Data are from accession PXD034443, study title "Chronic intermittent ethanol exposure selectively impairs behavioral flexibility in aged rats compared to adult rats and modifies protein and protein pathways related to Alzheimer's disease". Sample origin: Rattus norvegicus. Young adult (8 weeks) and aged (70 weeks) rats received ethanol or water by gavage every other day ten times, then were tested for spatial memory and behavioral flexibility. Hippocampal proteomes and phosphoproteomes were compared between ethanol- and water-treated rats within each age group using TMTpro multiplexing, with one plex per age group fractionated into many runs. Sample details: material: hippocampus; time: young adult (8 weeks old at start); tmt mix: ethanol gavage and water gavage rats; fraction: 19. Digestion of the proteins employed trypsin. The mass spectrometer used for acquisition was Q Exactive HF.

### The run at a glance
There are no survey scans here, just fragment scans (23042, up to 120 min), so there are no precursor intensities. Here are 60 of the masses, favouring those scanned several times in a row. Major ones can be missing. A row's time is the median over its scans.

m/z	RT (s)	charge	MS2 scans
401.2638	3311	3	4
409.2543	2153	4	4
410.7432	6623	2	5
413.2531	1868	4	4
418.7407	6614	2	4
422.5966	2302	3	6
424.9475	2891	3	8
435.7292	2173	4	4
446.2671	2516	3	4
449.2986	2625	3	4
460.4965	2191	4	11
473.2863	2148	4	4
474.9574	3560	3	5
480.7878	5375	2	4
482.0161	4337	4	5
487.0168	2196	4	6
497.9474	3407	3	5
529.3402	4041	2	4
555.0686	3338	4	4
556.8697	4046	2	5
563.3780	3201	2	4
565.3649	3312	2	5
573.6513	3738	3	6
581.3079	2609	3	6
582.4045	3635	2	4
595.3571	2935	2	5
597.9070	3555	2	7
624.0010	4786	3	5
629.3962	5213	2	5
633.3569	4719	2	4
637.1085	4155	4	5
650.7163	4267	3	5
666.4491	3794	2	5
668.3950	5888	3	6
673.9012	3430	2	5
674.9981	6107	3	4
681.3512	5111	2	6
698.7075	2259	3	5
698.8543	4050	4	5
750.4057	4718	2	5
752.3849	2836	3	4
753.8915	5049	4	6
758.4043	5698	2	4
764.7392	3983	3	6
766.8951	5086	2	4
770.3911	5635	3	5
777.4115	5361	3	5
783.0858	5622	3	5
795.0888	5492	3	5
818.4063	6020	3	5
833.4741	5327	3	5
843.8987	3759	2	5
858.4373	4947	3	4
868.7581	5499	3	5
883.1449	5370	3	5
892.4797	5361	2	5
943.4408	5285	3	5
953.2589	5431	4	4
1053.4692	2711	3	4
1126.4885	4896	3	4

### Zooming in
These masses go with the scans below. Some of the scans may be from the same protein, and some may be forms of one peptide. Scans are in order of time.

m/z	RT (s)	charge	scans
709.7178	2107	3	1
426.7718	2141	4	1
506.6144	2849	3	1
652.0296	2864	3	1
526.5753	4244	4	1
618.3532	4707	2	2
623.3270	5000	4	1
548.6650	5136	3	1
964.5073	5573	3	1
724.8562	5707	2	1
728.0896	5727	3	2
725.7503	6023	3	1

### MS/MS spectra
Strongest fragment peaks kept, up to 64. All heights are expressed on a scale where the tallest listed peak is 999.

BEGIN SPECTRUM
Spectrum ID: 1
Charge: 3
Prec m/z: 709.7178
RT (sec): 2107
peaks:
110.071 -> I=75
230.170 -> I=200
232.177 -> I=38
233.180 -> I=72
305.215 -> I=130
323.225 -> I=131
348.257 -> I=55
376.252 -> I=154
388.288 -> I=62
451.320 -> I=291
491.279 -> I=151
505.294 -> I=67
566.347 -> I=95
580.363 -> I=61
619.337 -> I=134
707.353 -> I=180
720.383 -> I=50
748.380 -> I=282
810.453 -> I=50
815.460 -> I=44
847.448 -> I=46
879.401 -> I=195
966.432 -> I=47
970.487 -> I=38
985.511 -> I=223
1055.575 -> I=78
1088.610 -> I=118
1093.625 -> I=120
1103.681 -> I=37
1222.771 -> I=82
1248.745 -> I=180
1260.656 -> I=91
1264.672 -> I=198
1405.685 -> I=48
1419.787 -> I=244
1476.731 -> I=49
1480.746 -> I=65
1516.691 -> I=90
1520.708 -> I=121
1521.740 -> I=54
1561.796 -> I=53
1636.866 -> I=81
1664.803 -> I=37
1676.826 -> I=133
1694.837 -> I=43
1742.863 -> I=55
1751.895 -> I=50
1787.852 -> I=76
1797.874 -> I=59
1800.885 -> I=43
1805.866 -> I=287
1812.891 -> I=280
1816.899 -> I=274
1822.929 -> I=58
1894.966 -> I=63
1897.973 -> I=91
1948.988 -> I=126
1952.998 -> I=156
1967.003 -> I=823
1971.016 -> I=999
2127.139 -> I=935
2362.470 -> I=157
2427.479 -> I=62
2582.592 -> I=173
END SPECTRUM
Candidate: (tmtpro)-ADTDGDSYK(tmtpro)DK(tmtpro), 99%
Peaks accounted for: 451.320 (y1+ +K(tmtpro)) | 566.347 (y2+ +D) | 1248.745 (y5+ +SYK(tmtpro)) | 1636.866 (y9+) | 1751.895 (y10+ +D) | 376.252 (b1+ +(tmtpro)-A) | 491.279 (b2+ +D) | 707.353 (b4+ +TD) | 879.401 (b6+ +GD) | 966.432 (b7+ +S) | 1561.796 (b9+ +YK(tmtpro)) | 1676.826 (b10+ +D) | 348.257 (a1+) | 2127.139 (precursor+) | 305.215 (cleaved tag)

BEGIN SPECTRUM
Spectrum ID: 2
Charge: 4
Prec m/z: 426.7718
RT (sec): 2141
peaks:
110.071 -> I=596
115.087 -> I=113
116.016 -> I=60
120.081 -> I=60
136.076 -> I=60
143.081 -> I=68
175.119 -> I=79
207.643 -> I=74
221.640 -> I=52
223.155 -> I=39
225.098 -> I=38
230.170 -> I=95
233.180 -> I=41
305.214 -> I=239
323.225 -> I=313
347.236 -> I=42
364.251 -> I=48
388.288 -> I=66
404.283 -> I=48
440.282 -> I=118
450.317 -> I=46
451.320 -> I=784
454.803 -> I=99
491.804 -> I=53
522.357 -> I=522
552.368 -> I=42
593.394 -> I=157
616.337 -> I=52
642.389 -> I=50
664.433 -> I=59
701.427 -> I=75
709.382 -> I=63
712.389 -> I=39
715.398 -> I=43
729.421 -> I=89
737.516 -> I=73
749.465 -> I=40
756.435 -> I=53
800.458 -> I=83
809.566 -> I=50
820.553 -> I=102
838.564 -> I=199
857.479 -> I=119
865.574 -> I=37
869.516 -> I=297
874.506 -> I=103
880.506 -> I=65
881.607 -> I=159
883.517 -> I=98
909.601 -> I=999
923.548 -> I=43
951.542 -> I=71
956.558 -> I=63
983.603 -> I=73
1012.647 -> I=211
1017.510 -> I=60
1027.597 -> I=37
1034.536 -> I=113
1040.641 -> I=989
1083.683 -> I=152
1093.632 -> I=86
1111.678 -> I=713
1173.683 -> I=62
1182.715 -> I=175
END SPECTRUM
Candidate: (tmtpro)-K(tmtpro)TAMAAAK(tmtpro), 99%
Peaks accounted for: 451.320 (y1+ +K(tmtpro)) | 522.357 (y2+ +A) | 593.394 (y3+ +A) | 664.433 (y4+ +A) | 737.516 (b1+ +(tmtpro)-K(tmtpro)) | 838.564 (b2+ +T) | 909.601 (b3+ +A) | 1040.641 (b4+ +M) | 1111.678 (b5+ +A) | 1182.715 (b6+ +A) | 820.553 (b2-H2O+) | 881.607 (a3+) | 1012.647 (a4+) | 1083.683 (a5+) | 115.087 (internal AA-CO) | 143.081 (internal AA) | 305.214 (cleaved tag)

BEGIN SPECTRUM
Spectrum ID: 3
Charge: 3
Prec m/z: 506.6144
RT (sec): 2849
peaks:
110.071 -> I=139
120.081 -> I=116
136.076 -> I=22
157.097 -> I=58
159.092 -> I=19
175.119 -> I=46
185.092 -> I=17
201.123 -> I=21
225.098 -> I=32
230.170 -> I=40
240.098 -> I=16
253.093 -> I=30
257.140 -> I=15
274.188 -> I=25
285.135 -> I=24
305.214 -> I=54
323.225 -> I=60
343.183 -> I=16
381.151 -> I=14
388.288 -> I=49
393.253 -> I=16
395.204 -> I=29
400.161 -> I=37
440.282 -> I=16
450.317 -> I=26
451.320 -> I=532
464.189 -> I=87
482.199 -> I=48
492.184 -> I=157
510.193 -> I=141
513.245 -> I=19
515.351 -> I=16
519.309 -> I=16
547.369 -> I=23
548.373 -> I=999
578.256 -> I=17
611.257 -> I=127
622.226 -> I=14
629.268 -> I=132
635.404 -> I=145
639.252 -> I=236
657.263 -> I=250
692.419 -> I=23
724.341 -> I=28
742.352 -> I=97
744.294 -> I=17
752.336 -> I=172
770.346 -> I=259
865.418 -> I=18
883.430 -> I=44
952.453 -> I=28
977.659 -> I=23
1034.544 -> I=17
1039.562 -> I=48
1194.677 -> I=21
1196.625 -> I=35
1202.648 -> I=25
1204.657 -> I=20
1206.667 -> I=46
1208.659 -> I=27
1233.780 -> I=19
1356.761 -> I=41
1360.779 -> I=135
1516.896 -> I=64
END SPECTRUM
Candidate: EQDHFLISPK(tmtpro), 99%
Peaks accounted for: 451.320 (y1+ +K(tmtpro)) | 548.373 (y2+ +P) | 635.404 (y3+ +S) | 510.193 (b4+) | 657.263 (b5+ +F) | 770.346 (b6+ +L) | 883.430 (b7+ +I) | 240.098 (b2-H2O+) | 492.184 (b4-H2O+) | 639.252 (b5-H2O+) | 752.336 (b6-H2O+) | 865.418 (b7-H2O+) | 952.453 (b8-H2O+) | 482.199 (a4+) | 629.268 (a5+) | 742.352 (a6+) | 157.097 (internal SP-CO) | 185.092 (internal SP) | 201.123 (internal IS) | 225.098 (internal DH-CO) | 253.093 (internal DH) | 257.140 (internal HF-CO) | 285.135 (internal HF) | 381.151 (internal QDH) | 400.161 (internal DHF) | 513.245 (internal DHFL) | 110.071 (imm(H)) | 120.081 (imm(F)) | 305.214 (cleaved tag)

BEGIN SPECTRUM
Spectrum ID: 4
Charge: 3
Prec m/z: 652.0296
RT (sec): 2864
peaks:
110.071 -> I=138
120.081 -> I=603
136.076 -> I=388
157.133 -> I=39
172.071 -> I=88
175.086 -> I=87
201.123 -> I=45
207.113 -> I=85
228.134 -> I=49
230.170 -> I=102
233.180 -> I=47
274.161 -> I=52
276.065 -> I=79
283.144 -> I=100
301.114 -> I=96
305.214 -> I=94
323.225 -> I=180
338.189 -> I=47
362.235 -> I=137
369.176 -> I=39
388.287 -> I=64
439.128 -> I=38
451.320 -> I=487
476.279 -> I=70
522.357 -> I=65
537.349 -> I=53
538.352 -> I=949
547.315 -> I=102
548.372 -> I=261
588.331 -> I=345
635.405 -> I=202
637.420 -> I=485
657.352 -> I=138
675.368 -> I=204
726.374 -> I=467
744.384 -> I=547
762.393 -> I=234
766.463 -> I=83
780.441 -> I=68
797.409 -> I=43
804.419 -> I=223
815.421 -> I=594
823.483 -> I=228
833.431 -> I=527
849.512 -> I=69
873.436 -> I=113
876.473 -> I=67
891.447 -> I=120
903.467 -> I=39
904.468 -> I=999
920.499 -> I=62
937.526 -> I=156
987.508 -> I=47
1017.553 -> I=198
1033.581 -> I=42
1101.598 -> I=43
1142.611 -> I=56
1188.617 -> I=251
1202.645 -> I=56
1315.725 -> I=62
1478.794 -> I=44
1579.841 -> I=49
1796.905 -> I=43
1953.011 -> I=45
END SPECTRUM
Candidate: (tmtpro)-GPESSAALNGEVSK(tmtpro), 99%
Peaks accounted for: 451.320 (y1+ +K(tmtpro)) | 538.352 (y2+ +S) | 637.420 (y3+ +V) | 766.463 (y4+ +E) | 823.483 (y5+ +G) | 937.526 (y6+ +N) | 362.235 (b1+ +(tmtpro)-G) | 588.331 (b3+ +PE) | 675.368 (b4+ +S) | 762.393 (b5+ +S) | 833.431 (b6+ +A) | 904.468 (b7+ +A) | 1017.553 (b8+ +L) | 1188.617 (b10+ +NG) | 920.499 (y6-NH3+) | 1033.581 (y7-NH3+) | 657.352 (b4-H2O+) | 744.384 (b5-H2O+) | 815.421 (b6-H2O+) | 876.473 (a7+) | 172.071 (internal NG) | 228.134 (internal LN) | 301.114 (internal NGE) | 305.214 (cleaved tag)

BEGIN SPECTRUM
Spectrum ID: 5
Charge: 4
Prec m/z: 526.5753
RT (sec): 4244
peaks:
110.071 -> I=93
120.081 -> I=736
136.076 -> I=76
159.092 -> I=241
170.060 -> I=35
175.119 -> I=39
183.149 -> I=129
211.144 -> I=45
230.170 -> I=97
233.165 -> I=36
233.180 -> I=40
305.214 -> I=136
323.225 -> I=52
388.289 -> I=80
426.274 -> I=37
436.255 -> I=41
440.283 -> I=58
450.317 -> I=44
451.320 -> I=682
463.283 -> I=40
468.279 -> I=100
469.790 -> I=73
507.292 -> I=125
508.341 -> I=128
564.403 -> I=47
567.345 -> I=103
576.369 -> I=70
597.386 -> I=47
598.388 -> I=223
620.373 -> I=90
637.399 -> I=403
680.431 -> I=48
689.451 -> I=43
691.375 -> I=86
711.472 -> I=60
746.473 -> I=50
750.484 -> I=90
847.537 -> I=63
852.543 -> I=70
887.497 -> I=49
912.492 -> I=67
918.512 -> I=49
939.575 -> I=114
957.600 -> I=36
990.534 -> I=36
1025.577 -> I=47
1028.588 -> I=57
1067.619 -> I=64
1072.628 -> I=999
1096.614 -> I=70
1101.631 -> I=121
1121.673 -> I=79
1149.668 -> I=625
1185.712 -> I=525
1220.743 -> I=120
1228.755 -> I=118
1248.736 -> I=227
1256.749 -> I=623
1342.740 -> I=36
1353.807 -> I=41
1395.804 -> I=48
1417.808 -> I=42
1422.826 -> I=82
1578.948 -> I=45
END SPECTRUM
Candidate: (tmtpro)-YK(tmtpro)GDLAPLWK(tmtpro), 99%
Peaks accounted for: 451.320 (y1+ +K(tmtpro)) | 637.399 (y2+ +W) | 750.484 (y3+ +L) | 847.537 (y4+ +P) | 468.279 (b1+ +(tmtpro)-Y) | 957.600 (b3+ +K(tmtpro)G) | 1072.628 (b4+ +D) | 1185.712 (b5+ +L) | 1256.749 (b6+ +A) | 1353.807 (b7+ +P) | 620.373 (y2-NH3+) | 440.283 (a1+) | 1228.755 (a6+) | 183.149 (internal PL-CO) | 211.144 (internal PL) | 136.076 (imm(Y)) | 159.092 (imm(W)) | 305.214 (cleaved tag)

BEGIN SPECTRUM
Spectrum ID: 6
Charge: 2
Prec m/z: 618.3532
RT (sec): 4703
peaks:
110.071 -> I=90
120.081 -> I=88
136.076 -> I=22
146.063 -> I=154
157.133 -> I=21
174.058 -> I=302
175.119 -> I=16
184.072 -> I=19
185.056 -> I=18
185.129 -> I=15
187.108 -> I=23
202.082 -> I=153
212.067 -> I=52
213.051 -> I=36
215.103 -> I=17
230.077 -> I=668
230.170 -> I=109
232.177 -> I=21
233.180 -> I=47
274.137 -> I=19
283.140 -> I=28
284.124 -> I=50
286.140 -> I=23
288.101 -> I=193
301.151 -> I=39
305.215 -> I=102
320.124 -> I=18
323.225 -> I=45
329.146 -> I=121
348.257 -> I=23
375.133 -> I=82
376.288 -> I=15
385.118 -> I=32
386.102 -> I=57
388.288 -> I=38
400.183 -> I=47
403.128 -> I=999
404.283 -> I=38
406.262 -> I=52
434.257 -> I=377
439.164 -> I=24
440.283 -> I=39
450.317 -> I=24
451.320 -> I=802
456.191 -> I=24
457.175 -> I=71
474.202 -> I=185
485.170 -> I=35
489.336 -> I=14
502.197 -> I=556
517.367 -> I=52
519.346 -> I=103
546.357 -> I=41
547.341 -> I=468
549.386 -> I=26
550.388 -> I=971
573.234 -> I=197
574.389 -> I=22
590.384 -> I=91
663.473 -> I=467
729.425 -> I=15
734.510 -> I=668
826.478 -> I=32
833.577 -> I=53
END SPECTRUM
Candidate: (ac)-MNDVAIVK(tmtpro), 99%
Peaks accounted for: 451.320 (y1+ +K(tmtpro)) | 550.388 (y2+ +V) | 663.473 (y3+ +I) | 734.510 (y4+ +A) | 833.577 (y5+ +V) | 174.058 (b1+ +(ac)-M) | 288.101 (b2+ +N) | 403.128 (b3+ +D) | 502.197 (b4+ +V) | 573.234 (b5+ +A) | 385.118 (b3-H2O+) | 386.102 (b3-NH3+) | 485.170 (b4-NH3+) | 146.063 (a1+) | 375.133 (a3+) | 474.202 (a4+) | 157.133 (internal AI-CO) | 185.129 (internal AI) | 187.108 (internal DV-CO) | 202.082 (internal ND-CO) | 215.103 (internal DV) | 230.077 (internal ND) | 286.140 (internal DVA) | 329.146 (internal NDV) | 400.183 (internal NDVA) | 305.215 (cleaved tag)

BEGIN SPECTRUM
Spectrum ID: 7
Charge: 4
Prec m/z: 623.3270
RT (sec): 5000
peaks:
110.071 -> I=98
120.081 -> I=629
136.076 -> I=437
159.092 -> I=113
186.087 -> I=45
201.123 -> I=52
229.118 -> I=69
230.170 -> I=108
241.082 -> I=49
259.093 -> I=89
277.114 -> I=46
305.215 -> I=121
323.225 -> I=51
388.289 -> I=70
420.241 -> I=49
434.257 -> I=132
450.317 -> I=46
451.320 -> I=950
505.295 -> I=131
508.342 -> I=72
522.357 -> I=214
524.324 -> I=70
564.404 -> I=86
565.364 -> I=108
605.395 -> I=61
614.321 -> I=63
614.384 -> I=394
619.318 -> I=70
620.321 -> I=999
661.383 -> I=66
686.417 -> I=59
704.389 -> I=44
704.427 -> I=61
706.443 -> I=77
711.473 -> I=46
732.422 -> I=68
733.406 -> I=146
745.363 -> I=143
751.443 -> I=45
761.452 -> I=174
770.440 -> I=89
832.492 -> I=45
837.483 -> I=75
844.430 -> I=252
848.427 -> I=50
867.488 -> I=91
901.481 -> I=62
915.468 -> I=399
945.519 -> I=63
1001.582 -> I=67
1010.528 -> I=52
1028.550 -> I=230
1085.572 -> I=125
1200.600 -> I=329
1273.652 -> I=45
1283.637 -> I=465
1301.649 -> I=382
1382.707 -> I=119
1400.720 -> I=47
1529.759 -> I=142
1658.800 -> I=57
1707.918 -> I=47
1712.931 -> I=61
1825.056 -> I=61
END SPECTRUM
Candidate: (tmtpro)-N(deam)HGMVALGDTVEEAFYK(tmtpro), 99%
Peaks accounted for: 451.320 (y1+ +K(tmtpro)) | 614.384 (y2+ +Y) | 761.452 (y3+ +F) | 832.492 (y4+ +A) | 420.241 (b1+ +(tmtpro)-N(deam)) | 614.321 (b3+ +HG) | 745.363 (b4+ +M) | 844.430 (b5+ +V) | 915.468 (b6+ +A) | 1028.550 (b7+ +L) | 1085.572 (b8+ +G) | 1200.600 (b9+ +D) | 1301.649 (b10+ +T) | 1400.720 (b11+ +V) | 1529.759 (b12+ +E) | 1658.800 (b13+ +E) | 1283.637 (b10-H2O+) | 1382.707 (b11-H2O+) | 1273.652 (a10+) | 201.123 (internal TV) | 229.118 (internal VE) | 241.082 (internal EE-H2O) | 259.093 (internal EE) | 110.071 (imm(H)) | 120.081 (imm(F)) | 136.076 (imm(Y)) | 305.215 (cleaved tag)

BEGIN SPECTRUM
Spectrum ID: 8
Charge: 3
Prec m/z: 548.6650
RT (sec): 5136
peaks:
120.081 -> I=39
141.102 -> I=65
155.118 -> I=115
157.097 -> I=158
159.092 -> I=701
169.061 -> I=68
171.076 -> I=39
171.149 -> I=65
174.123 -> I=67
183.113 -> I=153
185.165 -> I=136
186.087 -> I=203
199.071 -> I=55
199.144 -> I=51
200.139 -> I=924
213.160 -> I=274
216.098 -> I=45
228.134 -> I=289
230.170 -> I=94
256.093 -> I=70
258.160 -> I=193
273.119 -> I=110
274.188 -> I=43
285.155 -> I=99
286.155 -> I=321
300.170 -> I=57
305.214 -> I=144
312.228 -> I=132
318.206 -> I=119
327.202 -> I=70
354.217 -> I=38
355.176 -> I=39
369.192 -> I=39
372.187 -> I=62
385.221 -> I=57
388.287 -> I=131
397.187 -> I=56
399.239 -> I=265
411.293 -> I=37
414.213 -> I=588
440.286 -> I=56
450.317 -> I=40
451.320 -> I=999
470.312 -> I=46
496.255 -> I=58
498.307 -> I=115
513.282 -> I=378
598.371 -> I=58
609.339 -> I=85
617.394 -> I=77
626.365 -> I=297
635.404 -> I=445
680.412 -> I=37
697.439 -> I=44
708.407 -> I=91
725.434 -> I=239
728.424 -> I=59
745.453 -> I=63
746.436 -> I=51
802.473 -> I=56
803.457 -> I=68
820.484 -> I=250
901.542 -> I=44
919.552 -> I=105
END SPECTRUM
Candidate: NLWVLVVGQSPK(tmtpro), 99%
Peaks accounted for: 451.320 (y1+ +K(tmtpro)) | 635.404 (y3+ +SP) | 318.206 (y3++) | 820.484 (y5+ +GQ) | 919.552 (y6+ +V) | 228.134 (b2+ +NL) | 414.213 (b3+ +W) | 513.282 (b4+ +V) | 626.365 (b5+ +L) | 725.434 (b6+ +V) | 617.394 (y3-H2O+) | 745.453 (y4-H2O+) | 746.436 (y4-NH3+) | 802.473 (y5-H2O+) | 803.457 (y5-NH3+) | 901.542 (y6-H2O+) | 397.187 (b3-NH3+) | 496.255 (b4-NH3+) | 609.339 (b5-NH3+) | 708.407 (b6-NH3+) | 200.139 (a2+) | 598.371 (a5+) | 697.439 (a6+) | 157.097 (internal VG) | 171.149 (internal VV-CO) | 185.165 (internal VL-CO) | 186.087 (internal GQ) | 199.144 (internal VV) | 213.160 (internal VL) | 216.098 (internal QS) | 258.160 (internal WV-CO) | 273.119 (internal GQS) | 285.155 (internal VGQ) | 286.155 (internal WV) | 300.170 (internal LW) | 312.228 (internal VLV) | 372.187 (internal VGQS) | 399.239 (internal LWV) | 498.307 (internal WVLV) | 159.092 (imm(W)) | 305.214 (cleaved tag)

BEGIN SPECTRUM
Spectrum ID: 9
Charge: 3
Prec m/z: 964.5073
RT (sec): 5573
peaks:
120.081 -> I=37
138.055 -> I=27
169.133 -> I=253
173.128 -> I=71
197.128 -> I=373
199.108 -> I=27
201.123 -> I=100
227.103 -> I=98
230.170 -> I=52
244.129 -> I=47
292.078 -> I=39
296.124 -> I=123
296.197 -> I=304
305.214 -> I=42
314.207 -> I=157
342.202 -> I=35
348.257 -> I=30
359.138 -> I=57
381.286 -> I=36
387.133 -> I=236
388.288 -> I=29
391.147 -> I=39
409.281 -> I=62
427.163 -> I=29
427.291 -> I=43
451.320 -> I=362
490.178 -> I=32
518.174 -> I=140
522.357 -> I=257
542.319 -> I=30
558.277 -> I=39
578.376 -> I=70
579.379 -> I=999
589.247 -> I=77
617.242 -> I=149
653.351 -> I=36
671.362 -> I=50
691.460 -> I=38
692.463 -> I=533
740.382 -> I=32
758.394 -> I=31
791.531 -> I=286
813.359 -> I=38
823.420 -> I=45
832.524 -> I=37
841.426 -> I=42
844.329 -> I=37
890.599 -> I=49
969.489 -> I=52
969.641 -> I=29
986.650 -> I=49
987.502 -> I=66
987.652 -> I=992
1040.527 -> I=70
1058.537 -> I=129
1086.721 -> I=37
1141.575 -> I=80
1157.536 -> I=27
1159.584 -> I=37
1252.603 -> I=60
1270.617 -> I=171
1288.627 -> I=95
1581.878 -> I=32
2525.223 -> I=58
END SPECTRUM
Candidate: SILIDESTQATEPEC(cam)MVPVVLGAK(tmtpro), 99%
Peaks accounted for: 451.320 (y1+ +K(tmtpro)) | 522.357 (y2+ +A) | 579.379 (y3+ +G) | 692.463 (y4+ +L) | 791.531 (y5+ +V) | 890.599 (y6+ +V) | 987.652 (y7+ +P) | 1086.721 (y8+ +V) | 201.123 (b2+ +SI) | 314.207 (b3+ +L) | 427.291 (b4+ +I) | 542.319 (b5+ +D) | 671.362 (b6+ +E) | 758.394 (b7+ +S) | 987.502 (b9+ +TQ) | 1058.537 (b10+ +A) | 1159.584 (b11+ +T) | 1288.627 (b12+ +E) | 296.197 (b3-H2O+) | 409.281 (b4-H2O+) | 653.351 (b6-H2O+) | 740.382 (b7-H2O+) | 841.426 (b8-H2O+) | 969.489 (b9-H2O+) | 1040.527 (b10-H2O+) | 1141.575 (b11-H2O+) | 1270.617 (b12-H2O+) | 173.128 (a2+) | 169.133 (internal VP-CO) | 197.128 (internal VP) | 199.108 (internal EP-CO) | 227.103 (internal EP) | 292.078 (internal C(cam)M) | 342.202 (internal LID) | 387.133 (internal PEC(cam)) | 391.147 (internal C(cam)MV) | 518.174 (internal PEC(cam)M) | 617.242 (internal PEC(cam)MV) | 305.214 (cleaved tag)

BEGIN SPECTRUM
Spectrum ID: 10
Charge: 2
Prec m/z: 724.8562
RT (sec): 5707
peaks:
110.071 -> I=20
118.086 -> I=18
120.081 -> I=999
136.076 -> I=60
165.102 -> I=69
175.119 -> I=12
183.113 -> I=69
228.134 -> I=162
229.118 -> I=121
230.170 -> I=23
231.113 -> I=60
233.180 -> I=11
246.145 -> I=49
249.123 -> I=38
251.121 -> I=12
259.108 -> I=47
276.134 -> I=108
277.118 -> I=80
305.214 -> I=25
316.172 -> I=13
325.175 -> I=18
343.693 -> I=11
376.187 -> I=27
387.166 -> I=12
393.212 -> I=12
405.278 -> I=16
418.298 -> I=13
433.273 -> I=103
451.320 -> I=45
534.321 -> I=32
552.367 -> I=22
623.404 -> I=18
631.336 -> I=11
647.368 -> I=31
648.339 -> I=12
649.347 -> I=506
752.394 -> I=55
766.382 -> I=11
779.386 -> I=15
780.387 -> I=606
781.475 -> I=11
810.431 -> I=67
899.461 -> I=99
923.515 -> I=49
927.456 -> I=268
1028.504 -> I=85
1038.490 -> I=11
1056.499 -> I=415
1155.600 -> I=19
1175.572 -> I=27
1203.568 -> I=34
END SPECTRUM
Candidate: (tmtpro)-QTDMFEFQV, 99%
Peaks accounted for: 118.086 (y1+ +V) | 246.145 (y2+ +Q) | 393.212 (y3+ +F) | 433.273 (b1+ +(tmtpro)-Q) | 534.321 (b2+ +T) | 649.347 (b3+ +D) | 780.387 (b4+ +M) | 927.456 (b5+ +F) | 1056.499 (b6+ +E) | 1203.568 (b7+ +F) | 228.134 (y2-H2O+) | 229.118 (y2-NH3+) | 376.187 (y3-NH3+) | 631.336 (b3-H2O+) | 1038.490 (b6-H2O+) | 405.278 (a1+) | 752.394 (a4+) | 899.461 (a5+) | 1028.504 (a6+) | 1175.572 (a7+) | 249.123 (internal FE-CO) | 259.108 (internal FE-H2O) | 276.134 (internal FQ) | 277.118 (internal FE) | 120.081 (imm(F)) | 305.214 (cleaved tag)

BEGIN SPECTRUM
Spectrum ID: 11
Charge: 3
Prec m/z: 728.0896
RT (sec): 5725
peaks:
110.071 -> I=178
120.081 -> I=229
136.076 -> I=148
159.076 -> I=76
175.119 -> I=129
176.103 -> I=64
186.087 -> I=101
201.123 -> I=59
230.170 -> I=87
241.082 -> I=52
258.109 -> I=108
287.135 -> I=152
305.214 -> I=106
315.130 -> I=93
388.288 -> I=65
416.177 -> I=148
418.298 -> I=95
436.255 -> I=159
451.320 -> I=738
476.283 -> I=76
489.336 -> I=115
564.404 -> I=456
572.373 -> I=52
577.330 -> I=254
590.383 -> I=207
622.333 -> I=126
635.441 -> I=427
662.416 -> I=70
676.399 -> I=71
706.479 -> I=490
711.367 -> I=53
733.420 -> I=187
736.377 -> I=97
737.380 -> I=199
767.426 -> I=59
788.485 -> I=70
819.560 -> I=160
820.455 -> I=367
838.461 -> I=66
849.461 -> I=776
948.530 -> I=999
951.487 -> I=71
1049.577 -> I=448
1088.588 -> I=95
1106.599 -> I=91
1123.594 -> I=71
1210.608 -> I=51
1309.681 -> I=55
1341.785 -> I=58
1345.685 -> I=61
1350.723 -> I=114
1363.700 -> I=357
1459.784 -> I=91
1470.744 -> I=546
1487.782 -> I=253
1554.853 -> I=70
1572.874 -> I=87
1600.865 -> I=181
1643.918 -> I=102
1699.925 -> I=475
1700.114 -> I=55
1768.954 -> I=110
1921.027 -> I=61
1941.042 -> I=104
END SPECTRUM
Candidate: (tmtpro)-MWNLVTGQEIAALK(tmtpro), 99%
Peaks accounted for: 451.320 (y1+ +K(tmtpro)) | 564.404 (y2+ +L) | 635.441 (y3+ +A) | 706.479 (y4+ +A) | 819.560 (y5+ +I) | 436.255 (b1+ +(tmtpro)-M) | 622.333 (b2+ +W) | 736.377 (b3+ +N) | 849.461 (b4+ +L) | 948.530 (b5+ +V) | 1049.577 (b6+ +T) | 1106.599 (b7+ +G) | 1363.700 (b9+ +QE) | 1088.588 (b7-H2O+) | 1345.685 (b9-H2O+) | 159.076 (internal TG) | 186.087 (internal GQ) | 201.123 (internal VT) | 258.109 (internal QE) | 287.135 (internal TGQ) | 315.130 (internal GQE) | 416.177 (internal TGQE) | 305.214 (cleaved tag)
Probably mixed in: (tmtpro)-LATPTYGDLNHLVSATMSGVTTSLR (4+, m/z 728.14): 175.119 (y1+) | 476.283 (y4+) | 489.336 (b2+) | 577.330 (y5+) | 590.383 (b3+) | 676.399 (y6+) | 733.420 (y7+) | 788.485 (b5+) | 820.455 (y8+) | 951.487 (y9+) | 1123.594 (b8+) | 1210.608 (y12+) | 1309.681 (y13+) | 1350.723 (b10+) | 1487.782 (b11+) | 1600.865 (b12+) | 1699.925 (b13+)

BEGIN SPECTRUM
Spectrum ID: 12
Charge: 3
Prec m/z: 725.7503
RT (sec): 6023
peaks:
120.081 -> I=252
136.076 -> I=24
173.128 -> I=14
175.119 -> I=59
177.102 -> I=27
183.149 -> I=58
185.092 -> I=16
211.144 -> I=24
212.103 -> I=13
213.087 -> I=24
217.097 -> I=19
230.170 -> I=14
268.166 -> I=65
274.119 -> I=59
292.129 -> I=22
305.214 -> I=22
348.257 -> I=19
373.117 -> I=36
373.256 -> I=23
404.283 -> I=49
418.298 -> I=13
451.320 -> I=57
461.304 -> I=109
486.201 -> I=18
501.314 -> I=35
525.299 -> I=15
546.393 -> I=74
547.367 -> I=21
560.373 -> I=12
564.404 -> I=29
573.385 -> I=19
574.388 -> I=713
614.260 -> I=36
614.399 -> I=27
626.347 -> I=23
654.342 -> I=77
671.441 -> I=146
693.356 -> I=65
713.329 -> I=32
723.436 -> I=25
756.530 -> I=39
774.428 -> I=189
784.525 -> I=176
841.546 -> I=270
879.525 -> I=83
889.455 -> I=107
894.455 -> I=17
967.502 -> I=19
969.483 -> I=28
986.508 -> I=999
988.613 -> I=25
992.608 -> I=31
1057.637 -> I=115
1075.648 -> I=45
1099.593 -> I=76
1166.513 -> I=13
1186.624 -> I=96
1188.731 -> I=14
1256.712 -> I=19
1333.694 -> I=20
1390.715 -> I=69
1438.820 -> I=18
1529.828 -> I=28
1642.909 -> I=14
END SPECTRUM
Candidate: (tmtpro)-VGLPIGFSLPDC(cam)LQVVR with an M+1 precursor, 99%
Peaks accounted for: 175.119 (y1+ +R) | 373.256 (y3+ +VV) | 501.314 (y4+ +Q) | 614.399 (y5+ +L) | 774.428 (y6+ +C(cam)) | 889.455 (y7+ +D) | 986.508 (y8+ +P) | 1099.593 (y9+ +L) | 1186.624 (y10+ +S) | 1333.694 (y11+ +F) | 1390.715 (y12+ +G) | 404.283 (b1+ +(tmtpro)-V) | 461.304 (b2+ +G) | 574.388 (b3+ +L) | 671.441 (b4+ +P) | 784.525 (b5+ +I) | 841.546 (b6+ +G) | 988.613 (b7+ +F) | 1075.648 (b8+ +S) | 1188.731 (b9+ +L) | 969.483 (y8-NH3+) | 1057.637 (b8-H2O+) | 546.393 (a3+) | 756.530 (a5+) | 183.149 (internal LP-CO) | 185.092 (internal PD-CO) | 211.144 (internal LP) | 213.087 (internal PD) | 268.166 (internal GLP) | 274.119 (internal GFS-H2O) | 292.129 (internal GFS) | 373.117 (internal PDC(cam)) | 486.201 (internal LPDC(cam)) | 614.260 (internal PDC(cam)LQ) | 713.329 (internal PDC(cam)LQV) | 120.081 (imm(F)) | 305.214 (cleaved tag)

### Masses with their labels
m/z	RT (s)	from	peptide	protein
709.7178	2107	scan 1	(tmtpro)-ADTDGDSYK(tmtpro)DK(tmtpro)	Add2
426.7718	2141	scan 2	(tmtpro)-K(tmtpro)TAMAAAK(tmtpro)	Rpl24
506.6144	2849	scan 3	EQDHFLISPK(tmtpro)	Add2
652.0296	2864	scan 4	(tmtpro)-GPESSAALNGEVSK(tmtpro)	RIKEN cDNA D430041D05 gene like (A0A8I6GJS5)
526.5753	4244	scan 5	(tmtpro)-YK(tmtpro)GDLAPLWK(tmtpro)	Upf1
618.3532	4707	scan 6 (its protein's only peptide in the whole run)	(ac)-MNDVAIVK(tmtpro)	Akt1 (rests on one peptide)
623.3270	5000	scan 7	(tmtpro)-N(deam)HGMVALGDTVEEAFYK(tmtpro)	Add2
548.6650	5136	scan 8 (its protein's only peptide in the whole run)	NLWVLVVGQSPK(tmtpro)	Cpm (rests on one peptide)
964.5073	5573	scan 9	SILIDESTQATEPEC(cam)MVPVVLGAK(tmtpro)	Upf1
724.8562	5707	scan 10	(tmtpro)-QTDMFEFQV	RIKEN cDNA D430041D05 gene like (A0A8I6GJS5)
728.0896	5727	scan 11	(tmtpro)-MWNLVTGQEIAALK(tmtpro)	Kif21b
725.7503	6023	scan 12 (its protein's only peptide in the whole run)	(tmtpro)-VGLPIGFSLPDC(cam)LQVVR with an M+1 precursor	Ubap1 (rests on one peptide)

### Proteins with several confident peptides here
- Scans 1, 3 and 7: 3 peptides of Beta-adducin (Add2, Q05764). These scans cover residues 164-173, 289-305 and 672-682 of its 725 residues.
- Scans 4 and 10: 2 peptides of RIKEN cDNA D430041D05 gene like (G2, A0A8I6GJS5). These scans cover residues 1679-1692 and 2140-2148 of its 2148 residues.
- Scans 5 and 9: 2 peptides of Regulator of nonsense transcripts 1 (Upf1, A0A0U1RS25). These scans cover residues 372-381 and 638-661 of its 1124 residues.